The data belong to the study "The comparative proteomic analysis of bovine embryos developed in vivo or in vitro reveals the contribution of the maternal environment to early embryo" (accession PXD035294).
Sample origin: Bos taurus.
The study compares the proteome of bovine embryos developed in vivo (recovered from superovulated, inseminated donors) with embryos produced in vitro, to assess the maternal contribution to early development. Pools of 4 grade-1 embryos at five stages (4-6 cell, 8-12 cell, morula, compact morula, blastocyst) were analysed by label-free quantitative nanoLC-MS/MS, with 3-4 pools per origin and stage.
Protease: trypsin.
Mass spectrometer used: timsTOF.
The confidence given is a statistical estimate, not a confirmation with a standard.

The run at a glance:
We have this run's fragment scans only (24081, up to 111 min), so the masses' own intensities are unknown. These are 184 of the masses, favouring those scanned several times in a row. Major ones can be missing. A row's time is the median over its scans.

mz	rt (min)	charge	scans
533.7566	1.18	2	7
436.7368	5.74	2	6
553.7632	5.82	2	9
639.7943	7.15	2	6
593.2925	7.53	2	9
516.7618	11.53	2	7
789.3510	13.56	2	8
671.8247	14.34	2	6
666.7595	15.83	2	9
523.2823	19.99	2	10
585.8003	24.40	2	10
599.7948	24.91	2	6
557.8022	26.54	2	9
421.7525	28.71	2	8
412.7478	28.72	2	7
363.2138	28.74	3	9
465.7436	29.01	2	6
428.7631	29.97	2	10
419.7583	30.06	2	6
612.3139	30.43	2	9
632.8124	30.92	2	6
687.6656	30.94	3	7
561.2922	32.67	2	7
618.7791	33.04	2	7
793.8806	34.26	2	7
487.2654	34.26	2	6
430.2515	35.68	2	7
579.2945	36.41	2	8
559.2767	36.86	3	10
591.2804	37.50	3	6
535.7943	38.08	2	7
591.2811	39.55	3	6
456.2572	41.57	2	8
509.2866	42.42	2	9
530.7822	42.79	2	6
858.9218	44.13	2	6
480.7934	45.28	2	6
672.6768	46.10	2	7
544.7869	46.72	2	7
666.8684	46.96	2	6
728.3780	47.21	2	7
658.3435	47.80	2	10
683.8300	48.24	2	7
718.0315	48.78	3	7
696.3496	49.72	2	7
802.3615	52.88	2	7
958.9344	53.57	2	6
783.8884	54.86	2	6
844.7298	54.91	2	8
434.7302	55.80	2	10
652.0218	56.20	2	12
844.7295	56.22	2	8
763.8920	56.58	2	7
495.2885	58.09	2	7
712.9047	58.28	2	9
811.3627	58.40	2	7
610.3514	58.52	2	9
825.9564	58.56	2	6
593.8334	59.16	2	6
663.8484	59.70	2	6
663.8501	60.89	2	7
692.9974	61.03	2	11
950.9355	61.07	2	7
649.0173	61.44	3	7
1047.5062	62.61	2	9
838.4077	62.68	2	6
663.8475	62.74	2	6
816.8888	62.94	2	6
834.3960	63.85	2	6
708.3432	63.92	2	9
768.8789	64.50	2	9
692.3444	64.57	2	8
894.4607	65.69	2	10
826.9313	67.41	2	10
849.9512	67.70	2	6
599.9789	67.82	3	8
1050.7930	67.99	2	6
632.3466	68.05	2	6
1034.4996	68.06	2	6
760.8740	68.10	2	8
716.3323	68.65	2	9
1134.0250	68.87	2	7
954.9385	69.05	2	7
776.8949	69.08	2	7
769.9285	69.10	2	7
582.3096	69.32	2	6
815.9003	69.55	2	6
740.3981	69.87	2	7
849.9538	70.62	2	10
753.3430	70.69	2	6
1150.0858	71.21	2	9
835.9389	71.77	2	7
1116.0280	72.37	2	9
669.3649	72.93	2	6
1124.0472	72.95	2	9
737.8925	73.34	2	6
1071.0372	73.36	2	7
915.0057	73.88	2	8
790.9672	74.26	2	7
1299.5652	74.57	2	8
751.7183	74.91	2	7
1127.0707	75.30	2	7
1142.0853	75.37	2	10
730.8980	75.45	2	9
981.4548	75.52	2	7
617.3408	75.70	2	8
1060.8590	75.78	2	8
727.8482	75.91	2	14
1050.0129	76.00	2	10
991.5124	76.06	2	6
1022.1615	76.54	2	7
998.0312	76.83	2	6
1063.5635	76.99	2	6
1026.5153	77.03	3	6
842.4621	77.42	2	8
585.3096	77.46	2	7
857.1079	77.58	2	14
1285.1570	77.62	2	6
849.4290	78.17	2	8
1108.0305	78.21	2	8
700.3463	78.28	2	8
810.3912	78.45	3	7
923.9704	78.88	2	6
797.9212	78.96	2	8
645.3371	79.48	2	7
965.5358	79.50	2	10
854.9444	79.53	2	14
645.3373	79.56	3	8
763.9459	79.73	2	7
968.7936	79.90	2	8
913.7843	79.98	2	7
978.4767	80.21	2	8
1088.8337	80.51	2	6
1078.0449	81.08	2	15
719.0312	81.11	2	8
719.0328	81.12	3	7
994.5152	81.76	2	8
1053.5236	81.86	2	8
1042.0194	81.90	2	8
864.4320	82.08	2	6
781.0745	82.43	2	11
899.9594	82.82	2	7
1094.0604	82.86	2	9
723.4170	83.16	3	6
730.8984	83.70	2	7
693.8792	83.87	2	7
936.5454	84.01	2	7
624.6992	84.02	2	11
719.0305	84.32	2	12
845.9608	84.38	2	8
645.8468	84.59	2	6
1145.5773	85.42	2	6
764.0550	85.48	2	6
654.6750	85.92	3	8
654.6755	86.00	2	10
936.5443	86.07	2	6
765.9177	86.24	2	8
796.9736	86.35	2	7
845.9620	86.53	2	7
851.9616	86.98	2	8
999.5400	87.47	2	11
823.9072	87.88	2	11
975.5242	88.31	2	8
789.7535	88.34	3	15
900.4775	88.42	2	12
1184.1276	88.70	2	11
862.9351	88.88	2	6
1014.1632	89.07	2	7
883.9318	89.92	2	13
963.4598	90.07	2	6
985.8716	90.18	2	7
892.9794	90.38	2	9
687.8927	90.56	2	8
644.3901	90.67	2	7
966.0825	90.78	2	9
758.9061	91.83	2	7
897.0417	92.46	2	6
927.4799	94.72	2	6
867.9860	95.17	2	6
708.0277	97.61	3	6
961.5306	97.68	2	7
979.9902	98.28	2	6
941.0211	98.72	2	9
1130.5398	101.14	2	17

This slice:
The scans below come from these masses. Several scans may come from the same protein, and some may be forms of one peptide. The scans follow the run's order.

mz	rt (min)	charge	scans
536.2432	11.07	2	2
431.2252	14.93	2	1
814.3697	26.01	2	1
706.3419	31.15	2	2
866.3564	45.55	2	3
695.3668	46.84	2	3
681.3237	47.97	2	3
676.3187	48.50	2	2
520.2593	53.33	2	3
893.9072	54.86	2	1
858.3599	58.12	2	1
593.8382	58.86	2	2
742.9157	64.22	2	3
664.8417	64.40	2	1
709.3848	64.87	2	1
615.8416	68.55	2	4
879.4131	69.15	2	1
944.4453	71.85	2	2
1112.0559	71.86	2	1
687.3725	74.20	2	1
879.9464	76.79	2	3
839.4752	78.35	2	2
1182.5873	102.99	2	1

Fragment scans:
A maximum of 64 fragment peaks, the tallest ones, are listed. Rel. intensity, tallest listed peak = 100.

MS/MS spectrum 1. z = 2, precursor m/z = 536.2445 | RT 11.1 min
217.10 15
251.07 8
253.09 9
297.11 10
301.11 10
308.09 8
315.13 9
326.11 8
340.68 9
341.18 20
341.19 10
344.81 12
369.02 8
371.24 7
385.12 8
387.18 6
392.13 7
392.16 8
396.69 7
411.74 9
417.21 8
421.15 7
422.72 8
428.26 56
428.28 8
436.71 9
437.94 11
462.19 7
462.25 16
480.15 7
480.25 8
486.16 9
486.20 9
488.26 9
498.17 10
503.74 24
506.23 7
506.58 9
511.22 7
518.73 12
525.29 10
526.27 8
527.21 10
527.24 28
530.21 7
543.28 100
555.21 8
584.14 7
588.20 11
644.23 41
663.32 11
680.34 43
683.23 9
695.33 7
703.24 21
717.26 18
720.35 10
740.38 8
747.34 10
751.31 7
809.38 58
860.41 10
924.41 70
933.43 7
Peak labels:
y3: 371.24
y4: 428.26
y5: 543.28
y6: 680.34
y6^2: 340.68
y7: 809.38
y8: 924.41
b5: 644.23
y5-NH3: 526.27
y6-NH3: 663.32
b6-H2O: 683.23
precursor-H2O^2: 527.24
Possible sequences:
* FDEHDGPVR (0.99)

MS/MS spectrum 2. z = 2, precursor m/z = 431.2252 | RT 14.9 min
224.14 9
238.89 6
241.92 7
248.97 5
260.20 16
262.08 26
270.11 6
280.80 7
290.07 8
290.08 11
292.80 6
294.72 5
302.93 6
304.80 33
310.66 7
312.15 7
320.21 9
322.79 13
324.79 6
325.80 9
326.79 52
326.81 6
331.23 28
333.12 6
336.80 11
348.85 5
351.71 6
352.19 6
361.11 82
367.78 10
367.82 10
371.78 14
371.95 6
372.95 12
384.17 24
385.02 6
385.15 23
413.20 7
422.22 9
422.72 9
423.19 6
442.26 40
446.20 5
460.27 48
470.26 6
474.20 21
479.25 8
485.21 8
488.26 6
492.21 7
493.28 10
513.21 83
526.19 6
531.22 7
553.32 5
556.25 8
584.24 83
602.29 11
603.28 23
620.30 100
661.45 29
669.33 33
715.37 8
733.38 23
Peak labels:
y2: 260.20
y3: 331.23
y4: 460.27
y5: 620.30
y5^2: 310.66
y6: 733.38
b4: 531.22
y4-H2O: 442.26
y5-H2O: 602.29
y5-NH3: 603.28
y6-H2O: 715.37
b2-H2O: 224.14
b3-H2O: 384.17
b3-NH3: 385.15
b4-H2O: 513.21
b5-H2O: 584.24
precursor-H2O^2: 422.22
precursor-NH3^2: 422.72
internal C(cam)EA: 361.11
Possible sequences:
* QLC(cam)EALK (0.99)

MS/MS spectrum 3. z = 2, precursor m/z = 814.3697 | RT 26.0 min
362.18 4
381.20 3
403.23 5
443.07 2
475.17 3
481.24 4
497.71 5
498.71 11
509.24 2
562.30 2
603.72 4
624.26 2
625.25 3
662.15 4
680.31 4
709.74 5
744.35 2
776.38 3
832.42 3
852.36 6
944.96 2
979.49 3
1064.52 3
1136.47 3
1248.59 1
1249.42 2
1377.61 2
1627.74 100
Peak labels:
y3: 403.23
y7: 776.38
y11: 1248.59
y12: 1377.61
b4: 509.24
b5: 624.26
b7: 852.36
y12-H2O^2: 680.31
b3-H2O: 362.18
b10-H2O: 1136.47
a4: 481.24
precursor: 1627.74
Possible sequences:
* HIEEDEVQSSADLR (0.90)

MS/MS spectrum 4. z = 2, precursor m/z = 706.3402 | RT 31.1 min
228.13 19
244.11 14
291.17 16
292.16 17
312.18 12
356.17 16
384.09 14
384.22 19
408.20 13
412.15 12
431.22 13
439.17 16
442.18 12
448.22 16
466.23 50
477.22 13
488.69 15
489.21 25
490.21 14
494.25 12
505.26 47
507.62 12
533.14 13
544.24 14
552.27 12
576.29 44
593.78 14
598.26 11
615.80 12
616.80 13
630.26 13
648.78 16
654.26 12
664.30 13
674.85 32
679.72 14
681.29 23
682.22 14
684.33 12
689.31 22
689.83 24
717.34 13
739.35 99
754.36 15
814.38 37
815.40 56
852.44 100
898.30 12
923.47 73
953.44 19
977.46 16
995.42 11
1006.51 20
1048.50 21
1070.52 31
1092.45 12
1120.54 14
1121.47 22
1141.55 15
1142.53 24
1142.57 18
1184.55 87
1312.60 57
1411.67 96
Peak labels:
y5: 505.26
y6: 576.29
y7: 739.35
y8: 852.44
y9: 923.47
y10: 1070.52
y11: 1184.55
y12: 1312.60
b2: 228.13
b4: 489.21
y10-CH4SO: 1006.51
Possible sequences:
* VQNM(ox)ALYADVSGK (0.99)

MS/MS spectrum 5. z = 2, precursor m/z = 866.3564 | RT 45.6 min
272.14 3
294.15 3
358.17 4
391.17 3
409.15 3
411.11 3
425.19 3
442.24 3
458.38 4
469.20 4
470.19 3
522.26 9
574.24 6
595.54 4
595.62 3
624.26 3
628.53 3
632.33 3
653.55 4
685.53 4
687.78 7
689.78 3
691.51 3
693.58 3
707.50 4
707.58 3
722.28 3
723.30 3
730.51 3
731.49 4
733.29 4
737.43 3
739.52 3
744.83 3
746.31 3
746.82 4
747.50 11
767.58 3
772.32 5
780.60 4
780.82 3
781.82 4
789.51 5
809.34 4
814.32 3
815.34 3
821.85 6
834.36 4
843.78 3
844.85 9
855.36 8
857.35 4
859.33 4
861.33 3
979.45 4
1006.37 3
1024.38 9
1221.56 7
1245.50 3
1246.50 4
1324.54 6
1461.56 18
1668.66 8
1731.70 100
Peak labels:
y4: 522.26
y6: 855.36
y10: 1245.50
y11^2: 687.78
y12: 1461.56
y13^2: 780.82
y14^2: 809.34
b4: 358.17
b6: 574.24
b10: 1024.38
y3-H2O: 391.17
y12-H2O^2: 722.28
b5-H2O: 469.20
b5-NH3: 470.19
b8-H2O: 772.32
b9-H2O: 859.33
b10-H2O: 1006.37
precursor-CH4SO^2: 834.36
precursor-H2O^2: 857.35
precursor: 1731.70
y10 13C: 1246.50
Possible sequences:
* NGVSESDTSM(ox)WLDM(ox)K (0.99)

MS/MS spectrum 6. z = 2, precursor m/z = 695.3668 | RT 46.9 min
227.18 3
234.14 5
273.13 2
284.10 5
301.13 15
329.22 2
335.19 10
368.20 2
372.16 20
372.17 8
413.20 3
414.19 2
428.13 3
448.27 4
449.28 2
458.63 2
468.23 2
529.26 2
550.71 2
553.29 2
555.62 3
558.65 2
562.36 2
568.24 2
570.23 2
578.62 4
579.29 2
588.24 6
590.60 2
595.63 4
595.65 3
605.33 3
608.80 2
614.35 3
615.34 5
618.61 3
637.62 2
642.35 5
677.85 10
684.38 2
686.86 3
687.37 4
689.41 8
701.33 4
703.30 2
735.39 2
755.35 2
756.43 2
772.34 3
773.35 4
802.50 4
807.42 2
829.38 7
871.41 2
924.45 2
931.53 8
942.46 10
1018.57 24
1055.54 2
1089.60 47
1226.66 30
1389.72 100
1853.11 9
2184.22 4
Peak labels:
y2: 234.14
y3: 335.19
y4: 448.27
y7: 689.41
y8: 802.50
y9: 931.53
y10: 1018.57
y11: 1089.60
y12: 1226.66
b2: 301.13
b3: 372.16
b5: 588.24
b6: 701.33
b8: 829.38
b9: 942.46
b10: 1055.54
b5-H2O: 570.23
b9-H2O: 924.45
a2: 273.13
precursor-NH3^2: 686.86
precursor: 1389.72
Possible sequences:
* YHASELAGLITSK (0.99)

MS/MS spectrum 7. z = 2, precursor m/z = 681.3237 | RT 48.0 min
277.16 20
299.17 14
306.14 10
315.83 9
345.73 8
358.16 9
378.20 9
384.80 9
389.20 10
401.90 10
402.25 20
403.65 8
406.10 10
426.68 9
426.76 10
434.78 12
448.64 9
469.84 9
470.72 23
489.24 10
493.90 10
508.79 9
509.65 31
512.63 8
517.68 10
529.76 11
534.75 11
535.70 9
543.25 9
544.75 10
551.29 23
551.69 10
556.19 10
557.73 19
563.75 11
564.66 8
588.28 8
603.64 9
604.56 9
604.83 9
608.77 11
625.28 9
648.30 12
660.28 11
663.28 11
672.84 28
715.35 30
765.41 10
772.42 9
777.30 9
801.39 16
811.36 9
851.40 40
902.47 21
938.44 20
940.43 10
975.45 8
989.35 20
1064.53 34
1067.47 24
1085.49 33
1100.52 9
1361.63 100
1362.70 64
Peak labels:
y4: 551.29
y6: 851.40
y7: 938.44
y8: 1085.49
y8^2: 543.25
b2: 277.16
b5: 648.30
b6: 811.36
y8-H2O: 1067.47
b7-H2O: 940.43
b7-H2O^2: 470.72
b8-H2O^2: 534.75
Possible sequences:
* LYFSHYFQEK (0.99)

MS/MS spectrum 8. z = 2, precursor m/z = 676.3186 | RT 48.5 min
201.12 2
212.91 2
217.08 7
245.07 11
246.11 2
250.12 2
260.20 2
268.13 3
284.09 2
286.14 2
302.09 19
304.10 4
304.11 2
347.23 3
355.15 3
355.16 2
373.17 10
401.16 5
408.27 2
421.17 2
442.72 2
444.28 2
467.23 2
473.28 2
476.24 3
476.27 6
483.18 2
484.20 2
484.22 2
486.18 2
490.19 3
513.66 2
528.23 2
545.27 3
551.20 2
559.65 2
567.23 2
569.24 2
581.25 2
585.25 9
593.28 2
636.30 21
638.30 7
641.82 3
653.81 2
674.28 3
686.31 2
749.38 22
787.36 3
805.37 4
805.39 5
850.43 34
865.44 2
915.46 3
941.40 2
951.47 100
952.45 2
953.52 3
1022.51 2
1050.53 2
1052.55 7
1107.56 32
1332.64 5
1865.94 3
Peak labels:
y2: 260.20
y3: 347.23
y4: 476.27
y5: 636.30
y6: 749.38
y7: 850.43
y8: 951.47
y8^2: 476.24
y9: 1050.53
y10: 1107.56
b2: 245.07
b3: 302.09
b4: 401.16
y10-H2O^2: 545.27
b3-H2O: 284.09
b5-H2O: 484.20
b6-H2O: 585.25
a2: 217.08
a4: 373.17
internal LC(cam)ES: 490.19
Possible sequences:
* DEGVTTLC(cam)ESLK (0.99)

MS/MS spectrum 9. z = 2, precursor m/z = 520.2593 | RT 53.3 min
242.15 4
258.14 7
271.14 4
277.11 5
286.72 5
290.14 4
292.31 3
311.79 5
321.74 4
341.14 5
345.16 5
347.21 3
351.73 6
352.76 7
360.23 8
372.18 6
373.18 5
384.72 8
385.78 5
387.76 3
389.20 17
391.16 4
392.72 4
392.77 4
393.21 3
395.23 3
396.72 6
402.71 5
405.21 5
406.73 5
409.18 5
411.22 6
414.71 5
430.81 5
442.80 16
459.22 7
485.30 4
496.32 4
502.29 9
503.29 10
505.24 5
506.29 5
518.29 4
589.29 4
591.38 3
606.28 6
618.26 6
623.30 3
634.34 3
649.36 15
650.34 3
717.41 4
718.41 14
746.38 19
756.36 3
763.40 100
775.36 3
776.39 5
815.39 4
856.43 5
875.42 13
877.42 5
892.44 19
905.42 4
Peak labels:
y2: 290.14
y4: 502.29
y5: 649.36
y6: 763.40
y7: 892.44
b2: 277.11
b3: 391.16
y3-NH3: 372.18
y6-NH3: 746.38
y7-NH3: 875.42
Possible sequences:
* FENFLVDR (0.99)

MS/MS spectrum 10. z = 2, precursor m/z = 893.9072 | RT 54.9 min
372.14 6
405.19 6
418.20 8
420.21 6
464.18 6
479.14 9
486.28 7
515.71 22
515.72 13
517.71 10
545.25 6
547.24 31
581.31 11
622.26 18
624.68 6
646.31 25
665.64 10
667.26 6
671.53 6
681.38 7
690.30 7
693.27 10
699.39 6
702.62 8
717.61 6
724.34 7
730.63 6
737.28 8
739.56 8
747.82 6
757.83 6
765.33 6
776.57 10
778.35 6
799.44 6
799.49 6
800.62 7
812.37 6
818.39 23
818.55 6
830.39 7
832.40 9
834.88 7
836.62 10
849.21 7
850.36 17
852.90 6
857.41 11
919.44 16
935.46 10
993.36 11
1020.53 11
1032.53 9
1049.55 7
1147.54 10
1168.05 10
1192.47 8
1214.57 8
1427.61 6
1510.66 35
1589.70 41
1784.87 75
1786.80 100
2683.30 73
Peak labels:
y3: 418.20
y4: 547.24
y5: 646.31
y7: 818.39
y8: 919.44
y9: 1032.53
y10: 1147.54
y13: 1510.66
y14^2: 812.37
b6-H2O: 737.28
b7-H2O: 850.36
precursor: 1786.80
internal TM(ox)DD: 479.14
Possible sequences:
* YLTM(ox)DDLTTAVEENR (0.99)

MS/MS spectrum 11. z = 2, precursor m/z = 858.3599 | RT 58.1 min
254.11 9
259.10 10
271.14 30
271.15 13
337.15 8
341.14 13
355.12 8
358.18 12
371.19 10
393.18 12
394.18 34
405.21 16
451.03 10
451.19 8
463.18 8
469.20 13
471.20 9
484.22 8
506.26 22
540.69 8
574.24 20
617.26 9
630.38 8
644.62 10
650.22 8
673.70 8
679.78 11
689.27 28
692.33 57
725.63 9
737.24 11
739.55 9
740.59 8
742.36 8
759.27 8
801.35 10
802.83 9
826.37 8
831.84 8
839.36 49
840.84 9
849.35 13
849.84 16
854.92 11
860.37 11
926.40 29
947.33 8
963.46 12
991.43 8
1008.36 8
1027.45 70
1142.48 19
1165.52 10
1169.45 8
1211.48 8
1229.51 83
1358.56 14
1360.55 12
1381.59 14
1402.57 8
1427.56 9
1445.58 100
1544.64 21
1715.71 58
Compared with scan 5, the neutral mass is about 15.99 Da lighter. Recurring here: scan 5's b4 and b6. Shifted by that mass, divided by the ion's charge: that scan's y4 to 506.26, y6 to 839.36, y10 to 1229.51, y11^2 to 679.78, y12 to 1445.58.
Peak labels:
y3: 393.18
y4: 506.26
y5: 692.33
y6: 839.36
y7: 926.40
y8: 1027.45
y9: 1142.48
y10: 1229.51
y11: 1358.56
y11^2: 679.78
y12: 1445.58
y13: 1544.64
y14^2: 801.35
b3: 271.14
b4: 358.18
b6: 574.24
b7: 689.27
y8-CH4SO: 963.46
y10-H2O: 1211.48
y12-CH4SO: 1381.59
y12-H2O: 1427.56
b3-NH3: 254.11
b4-NH3: 341.14
b5-H2O: 469.20
precursor-H2O^2: 849.35
precursor-NH3^2: 849.84
precursor: 1715.71
Possible sequences:
* NGVSESDTSM(ox)WLDMK (0.99)

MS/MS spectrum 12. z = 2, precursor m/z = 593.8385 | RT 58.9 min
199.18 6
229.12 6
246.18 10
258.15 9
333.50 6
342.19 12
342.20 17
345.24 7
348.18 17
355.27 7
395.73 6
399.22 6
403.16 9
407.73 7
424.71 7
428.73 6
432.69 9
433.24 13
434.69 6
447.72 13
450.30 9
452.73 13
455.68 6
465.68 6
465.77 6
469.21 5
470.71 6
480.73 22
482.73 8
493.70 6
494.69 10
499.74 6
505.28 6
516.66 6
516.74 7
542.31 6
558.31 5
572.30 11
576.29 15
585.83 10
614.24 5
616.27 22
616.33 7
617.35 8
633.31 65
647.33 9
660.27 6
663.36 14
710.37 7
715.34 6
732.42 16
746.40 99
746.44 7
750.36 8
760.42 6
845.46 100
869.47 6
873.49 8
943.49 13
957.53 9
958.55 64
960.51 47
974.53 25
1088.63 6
Peak labels:
y4: 348.18
y6: 576.29
y7: 633.31
y8: 746.40
y9: 845.46
y10: 958.55
b2: 229.12
b3: 342.20
Possible sequences:
* EVLVLGLDGSGK (0.90)

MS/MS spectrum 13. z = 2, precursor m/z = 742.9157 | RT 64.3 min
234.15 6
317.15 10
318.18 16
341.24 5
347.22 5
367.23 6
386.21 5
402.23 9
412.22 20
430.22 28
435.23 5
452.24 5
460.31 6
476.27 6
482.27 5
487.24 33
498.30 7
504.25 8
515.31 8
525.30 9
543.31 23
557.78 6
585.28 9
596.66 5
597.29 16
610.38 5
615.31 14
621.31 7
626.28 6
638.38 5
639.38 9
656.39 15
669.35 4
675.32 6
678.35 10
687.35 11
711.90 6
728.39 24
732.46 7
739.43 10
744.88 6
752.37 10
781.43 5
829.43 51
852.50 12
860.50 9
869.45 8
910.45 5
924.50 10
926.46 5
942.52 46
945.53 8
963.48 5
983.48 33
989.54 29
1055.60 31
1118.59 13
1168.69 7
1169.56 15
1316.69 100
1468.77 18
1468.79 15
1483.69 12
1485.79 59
Peak labels:
y4: 487.24
y5: 615.31
y6: 728.39
y7: 829.43
y8: 942.52
y9: 1055.60
y10: 1168.69
b4: 317.15
b5: 430.22
b6: 543.31
b7: 656.39
y5-H2O: 597.29
y8-H2O: 924.50
b5-H2O: 412.22
b6-H2O: 525.30
b7-H2O: 638.38
b8-H2O: 739.43
b9-H2O: 852.50
a6: 515.31
Possible sequences:
* TGTGLLLTLQPDQK (0.99)
Probable co-eluting peptide: LGPTEEETVALLSK (2+), giving y3 347.22, y4 460.31, y8 860.50, y9 989.54, y10 1118.59, y12 1316.69

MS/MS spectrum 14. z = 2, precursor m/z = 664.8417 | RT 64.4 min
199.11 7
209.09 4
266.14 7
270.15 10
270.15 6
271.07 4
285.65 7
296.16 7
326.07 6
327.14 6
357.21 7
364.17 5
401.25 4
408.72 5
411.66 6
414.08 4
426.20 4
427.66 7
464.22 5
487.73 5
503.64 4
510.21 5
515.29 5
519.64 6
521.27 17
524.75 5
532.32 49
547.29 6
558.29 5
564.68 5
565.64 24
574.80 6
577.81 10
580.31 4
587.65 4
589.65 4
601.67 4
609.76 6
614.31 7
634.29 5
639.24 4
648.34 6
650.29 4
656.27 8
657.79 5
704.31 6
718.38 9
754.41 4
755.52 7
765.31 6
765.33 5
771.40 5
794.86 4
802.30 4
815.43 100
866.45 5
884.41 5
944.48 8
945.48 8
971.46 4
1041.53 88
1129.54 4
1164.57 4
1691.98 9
Peak labels:
y4: 532.32
y6: 718.38
y7: 815.43
y8: 944.48
y9: 1041.53
y9^2: 521.27
y10^2: 577.81
y4-NH3: 515.29
b3-H2O: 270.15
internal PEPAD: 510.21
y8 13C: 945.48
Possible sequences:
* SSIPEPADPLFR (0.99)

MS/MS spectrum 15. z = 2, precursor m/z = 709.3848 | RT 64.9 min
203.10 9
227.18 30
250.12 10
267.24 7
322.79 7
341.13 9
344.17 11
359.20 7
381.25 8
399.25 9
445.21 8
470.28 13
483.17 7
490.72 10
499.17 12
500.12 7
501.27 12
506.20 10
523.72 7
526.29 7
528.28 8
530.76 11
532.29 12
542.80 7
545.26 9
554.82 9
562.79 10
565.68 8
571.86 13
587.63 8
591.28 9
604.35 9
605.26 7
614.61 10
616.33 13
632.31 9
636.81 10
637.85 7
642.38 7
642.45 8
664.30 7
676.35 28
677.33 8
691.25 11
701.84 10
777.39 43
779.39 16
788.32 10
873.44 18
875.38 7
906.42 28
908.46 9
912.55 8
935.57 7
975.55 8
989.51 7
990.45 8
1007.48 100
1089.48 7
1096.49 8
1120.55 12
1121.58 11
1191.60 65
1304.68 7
Peak labels:
y5: 676.35
y6: 777.39
y7: 906.42
y8: 1007.48
y9: 1120.55
y10: 1191.60
y11: 1304.68
b2: 227.18
y7-NH3^2: 445.21
y8-NH3: 990.45
Possible sequences:
* ILALTETC(cam)LVER (0.99)

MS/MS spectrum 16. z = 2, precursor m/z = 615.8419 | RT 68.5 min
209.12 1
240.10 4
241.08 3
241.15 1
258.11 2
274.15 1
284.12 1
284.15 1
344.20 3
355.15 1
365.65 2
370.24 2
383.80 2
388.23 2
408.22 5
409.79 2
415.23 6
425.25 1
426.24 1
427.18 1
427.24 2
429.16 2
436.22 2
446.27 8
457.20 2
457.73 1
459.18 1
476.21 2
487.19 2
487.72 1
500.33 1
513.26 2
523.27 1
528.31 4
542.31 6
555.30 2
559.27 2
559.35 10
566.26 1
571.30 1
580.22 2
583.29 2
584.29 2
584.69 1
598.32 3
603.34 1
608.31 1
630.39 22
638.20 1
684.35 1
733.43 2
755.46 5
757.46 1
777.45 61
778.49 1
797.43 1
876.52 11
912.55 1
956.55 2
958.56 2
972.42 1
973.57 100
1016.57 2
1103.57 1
Peak labels:
y4: 446.27
y5: 559.35
y6: 630.39
y7: 777.45
y8: 876.52
y9: 973.57
b2: 258.11
b3: 355.15
y9-NH3: 956.55
y10-H2O^2: 542.31
b2-H2O: 240.10
b2-NH3: 241.08
b4-H2O: 436.22
b5-H2O: 583.29
internal PVFA: 415.23
internal PVFAL: 528.31
Possible sequences:
* EQPVFALTGLR (0.99)

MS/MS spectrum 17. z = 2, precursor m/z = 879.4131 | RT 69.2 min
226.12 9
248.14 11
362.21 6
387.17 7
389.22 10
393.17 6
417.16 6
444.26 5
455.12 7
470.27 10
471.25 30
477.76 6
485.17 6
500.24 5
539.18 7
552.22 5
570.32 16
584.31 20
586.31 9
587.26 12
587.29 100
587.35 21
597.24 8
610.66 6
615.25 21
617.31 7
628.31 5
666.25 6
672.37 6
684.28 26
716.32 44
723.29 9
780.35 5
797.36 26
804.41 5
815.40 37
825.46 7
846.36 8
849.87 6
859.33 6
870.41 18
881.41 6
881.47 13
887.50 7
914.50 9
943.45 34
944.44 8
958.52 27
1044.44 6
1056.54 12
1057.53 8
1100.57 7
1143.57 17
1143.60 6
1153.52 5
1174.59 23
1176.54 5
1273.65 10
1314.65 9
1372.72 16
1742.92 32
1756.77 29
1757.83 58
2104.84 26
Peak labels:
y4: 587.29
y5: 716.32
y6: 815.40
y8: 1056.54
y9: 1143.57
b6: 615.25
b9: 943.45
b6-H2O: 597.24
b7-H2O: 684.28
b8-H2O: 797.36
b11-H2O: 1153.52
a6: 587.26
precursor-H2O^2: 870.41
Possible sequences:
* EGEEGLSLQVEPEWR (0.90)

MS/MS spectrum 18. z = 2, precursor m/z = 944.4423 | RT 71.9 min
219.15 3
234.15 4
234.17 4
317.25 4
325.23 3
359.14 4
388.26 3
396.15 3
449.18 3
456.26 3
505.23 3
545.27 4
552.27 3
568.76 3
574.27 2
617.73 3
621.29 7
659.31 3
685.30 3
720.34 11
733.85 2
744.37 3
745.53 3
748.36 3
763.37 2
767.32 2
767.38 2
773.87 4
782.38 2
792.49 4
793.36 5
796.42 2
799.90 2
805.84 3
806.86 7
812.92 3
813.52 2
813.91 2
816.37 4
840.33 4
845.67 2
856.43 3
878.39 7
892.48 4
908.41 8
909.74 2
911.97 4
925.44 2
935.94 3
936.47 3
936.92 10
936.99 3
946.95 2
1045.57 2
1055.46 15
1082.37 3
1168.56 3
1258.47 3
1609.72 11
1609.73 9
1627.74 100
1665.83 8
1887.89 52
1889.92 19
Peak labels:
y2: 234.15
y9: 908.41
y10: 1055.46
y11: 1168.56
y15: 1627.74
b6: 720.34
y15-H2O: 1609.73
precursor-NH3^2: 935.94
precursor: 1887.89
Possible sequences:
* LFPNTM(ox)LFASEAC(cam)VGSK (0.90)

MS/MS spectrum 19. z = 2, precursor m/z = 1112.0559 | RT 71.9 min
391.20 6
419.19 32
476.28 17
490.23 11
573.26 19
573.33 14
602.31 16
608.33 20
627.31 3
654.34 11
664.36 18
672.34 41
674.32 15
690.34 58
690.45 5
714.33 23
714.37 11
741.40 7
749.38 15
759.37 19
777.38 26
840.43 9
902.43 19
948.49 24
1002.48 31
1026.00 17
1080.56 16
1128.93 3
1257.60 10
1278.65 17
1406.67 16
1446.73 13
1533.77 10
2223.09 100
Peak labels:
y4: 476.28
y8: 948.49
y12: 1278.65
y14: 1446.73
y15: 1533.77
y20^2: 1026.00
b4: 419.19
b5: 490.23
b7: 690.34
b8: 777.38
b11: 1002.48
y11-H2O^2: 602.31
b6-H2O: 573.26
b7-H2O: 672.34
b8-H2O: 759.37
b14-H2O: 1257.60
a4: 391.20
a8: 749.38
precursor: 2223.09
Possible sequences:
* TAM(ox)VATVSPAGSSVEETLSTLR (0.90)

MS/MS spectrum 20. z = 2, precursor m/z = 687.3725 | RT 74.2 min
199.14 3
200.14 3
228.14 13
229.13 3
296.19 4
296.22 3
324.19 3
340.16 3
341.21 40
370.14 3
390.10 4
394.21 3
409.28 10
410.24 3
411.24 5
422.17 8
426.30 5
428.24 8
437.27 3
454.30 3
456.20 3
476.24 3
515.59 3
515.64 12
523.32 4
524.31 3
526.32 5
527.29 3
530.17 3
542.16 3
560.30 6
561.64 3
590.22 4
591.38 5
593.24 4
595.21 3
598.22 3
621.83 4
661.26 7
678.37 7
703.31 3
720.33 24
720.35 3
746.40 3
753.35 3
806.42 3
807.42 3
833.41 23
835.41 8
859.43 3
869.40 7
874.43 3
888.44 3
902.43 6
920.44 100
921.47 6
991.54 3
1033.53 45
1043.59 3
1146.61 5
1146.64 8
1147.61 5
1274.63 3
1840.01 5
Peak labels:
y5: 560.30
y6: 720.33
y7: 833.41
y8: 920.44
y9: 1033.53
y10: 1146.61
b3: 341.21
b4: 454.30
y4-NH3: 428.24
y8-H2O: 902.43
b3-NH3: 324.19
b4-NH3: 437.27
b5-H2O: 523.32
a2: 200.14
a4: 426.30
precursor-H2O^2: 678.37
internal C(cam)DN: 390.10
y10 13C: 1147.61
Possible sequences:
* LNLLSLC(cam)DNALK (0.99)

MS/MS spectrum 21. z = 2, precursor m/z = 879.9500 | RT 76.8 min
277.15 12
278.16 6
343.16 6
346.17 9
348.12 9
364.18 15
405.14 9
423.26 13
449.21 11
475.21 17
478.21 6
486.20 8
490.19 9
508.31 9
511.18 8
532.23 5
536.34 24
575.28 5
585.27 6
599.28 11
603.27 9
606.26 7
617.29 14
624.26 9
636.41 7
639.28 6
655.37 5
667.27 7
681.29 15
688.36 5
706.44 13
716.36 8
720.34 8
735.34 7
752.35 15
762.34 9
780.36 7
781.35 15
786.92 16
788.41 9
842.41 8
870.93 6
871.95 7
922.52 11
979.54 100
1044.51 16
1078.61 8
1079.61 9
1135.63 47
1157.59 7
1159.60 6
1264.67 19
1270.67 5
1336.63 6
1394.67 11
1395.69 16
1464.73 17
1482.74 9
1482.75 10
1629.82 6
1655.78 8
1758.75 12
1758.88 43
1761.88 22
Peak labels:
y3: 423.26
y4: 536.34
y6: 706.44
y8: 922.52
y9: 979.54
y10: 1078.61
y11: 1135.63
y12: 1264.67
y13: 1395.69
y14: 1482.75
b2: 277.15
b3: 364.18
b5: 624.26
b6: 681.29
b7: 780.36
b13: 1336.63
y14-H2O: 1464.73
b5-H2O: 606.26
b7-H2O: 762.34
a7: 752.35
precursor-H2O^2: 870.93
precursor: 1758.88
internal EGVG: 343.16
internal YSME: 511.18
y10 13C: 1079.61
Possible sequences:
* LYSMEGVGTDAVIYLK (0.99)

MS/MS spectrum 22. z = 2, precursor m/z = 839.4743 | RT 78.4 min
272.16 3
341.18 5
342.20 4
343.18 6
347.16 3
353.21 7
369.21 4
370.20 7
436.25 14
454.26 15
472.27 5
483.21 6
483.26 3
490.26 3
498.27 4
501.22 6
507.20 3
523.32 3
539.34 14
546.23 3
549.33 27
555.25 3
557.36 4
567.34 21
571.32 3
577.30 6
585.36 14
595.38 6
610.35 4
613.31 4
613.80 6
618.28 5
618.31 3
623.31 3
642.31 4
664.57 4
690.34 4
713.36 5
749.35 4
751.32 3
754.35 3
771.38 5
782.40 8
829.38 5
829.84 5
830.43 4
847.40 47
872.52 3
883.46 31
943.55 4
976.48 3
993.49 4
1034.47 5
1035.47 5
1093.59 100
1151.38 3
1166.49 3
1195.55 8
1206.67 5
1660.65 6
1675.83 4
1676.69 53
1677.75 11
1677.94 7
Peak labels:
y4: 490.26
y5: 618.31
y8: 883.46
y10: 1093.59
y11: 1206.67
b3: 272.16
b5: 472.27
b6: 585.36
b5-H2O: 454.26
b6-H2O: 567.34
a6: 557.36
precursor: 1677.94
Possible sequences:
* LGTLSIPLPPAQSLDR (0.90)

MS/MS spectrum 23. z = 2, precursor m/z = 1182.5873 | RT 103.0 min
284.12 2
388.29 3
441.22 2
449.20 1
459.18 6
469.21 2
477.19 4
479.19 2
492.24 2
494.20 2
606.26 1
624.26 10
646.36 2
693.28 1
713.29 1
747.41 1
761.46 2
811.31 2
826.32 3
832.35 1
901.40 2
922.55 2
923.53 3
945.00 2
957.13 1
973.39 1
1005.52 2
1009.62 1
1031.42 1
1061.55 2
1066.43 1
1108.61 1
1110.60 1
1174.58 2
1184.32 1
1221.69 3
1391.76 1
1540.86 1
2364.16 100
Peak labels:
y3: 388.29
y5: 646.36
y8: 1108.61
y9: 1221.69
y17^2: 1061.55
b4: 477.19
b5: 624.26
b7: 826.32
b8: 973.39
b4-H2O: 459.18
b5-H2O: 606.26
b6-H2O: 693.28
a4: 449.20
precursor: 2364.16
internal SFFS: 469.21
Possible sequences:
* (ac)-AESFFSDFGLLWYLEELKK (0.99)

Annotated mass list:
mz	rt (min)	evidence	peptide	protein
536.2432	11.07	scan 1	FDEHDGPVR	COPA
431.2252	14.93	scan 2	QLC(cam)EALK	NLRP9
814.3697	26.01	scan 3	HIEEDEVQSSADLR	STX3
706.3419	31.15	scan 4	VQNM(ox)ALYADVSGK	SSR4
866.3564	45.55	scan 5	NGVSESDTSM(ox)WLDM(ox)K	NLRP9
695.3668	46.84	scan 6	YHASELAGLITSK	ACADSB
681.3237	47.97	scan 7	LYFSHYFQEK	NLRP9
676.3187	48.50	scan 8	DEGVTTLC(cam)ESLK	NLRP9
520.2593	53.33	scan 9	FENFLVDR	MOV10
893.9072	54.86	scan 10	YLTM(ox)DDLTTAVEENR	BCAT1
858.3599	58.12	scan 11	NGVSESDTSM(ox)WLDMK	NLRP9
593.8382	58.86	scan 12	EVLVLGLDGSGK	ARL10
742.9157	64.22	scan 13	TGTGLLLTLQPDQK	GBA1
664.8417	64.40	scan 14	SSIPEPADPLFR	RANBP2
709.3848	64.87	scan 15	ILALTETC(cam)LVER	DNAJC13
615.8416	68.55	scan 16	EQPVFALTGLR	AGK
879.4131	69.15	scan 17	EGEEGLSLQVEPEWR	MOV10
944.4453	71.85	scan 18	LFPNTM(ox)LFASEAC(cam)VGSK	GBA1
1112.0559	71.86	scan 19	TAM(ox)VATVSPAGSSVEETLSTLR	KIF14
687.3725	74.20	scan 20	LNLLSLC(cam)DNALK	a variant or close relative of NLRP9
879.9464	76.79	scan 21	LYSMEGVGTDAVIYLK	PDK3
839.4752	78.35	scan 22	LGTLSIPLPPAQSLDR	POLR1E
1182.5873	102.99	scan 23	(ac)-AESFFSDFGLLWYLEELKK	NLRP9

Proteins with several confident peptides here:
- Scans 2, 5, 7, 8, 11, 20 and 23: 6 peptides of NACHT, LRR and PYD domains-containing protein 9 (NLRP9, Q288C4) or of its close relatives.
- Scans 9 and 17: 2 peptides of Putative helicase MOV-10 (MOV10, Q0V8H6). These scans cover residues 17-24 and 986-1000 of its 1003 residues.
- Scans 13 and 18: 2 peptides of Lysosomal acid glucosylceramidase (GBA1, Q2KHZ8). These scans cover residues 100-113 and 369-385 of its 536 residues.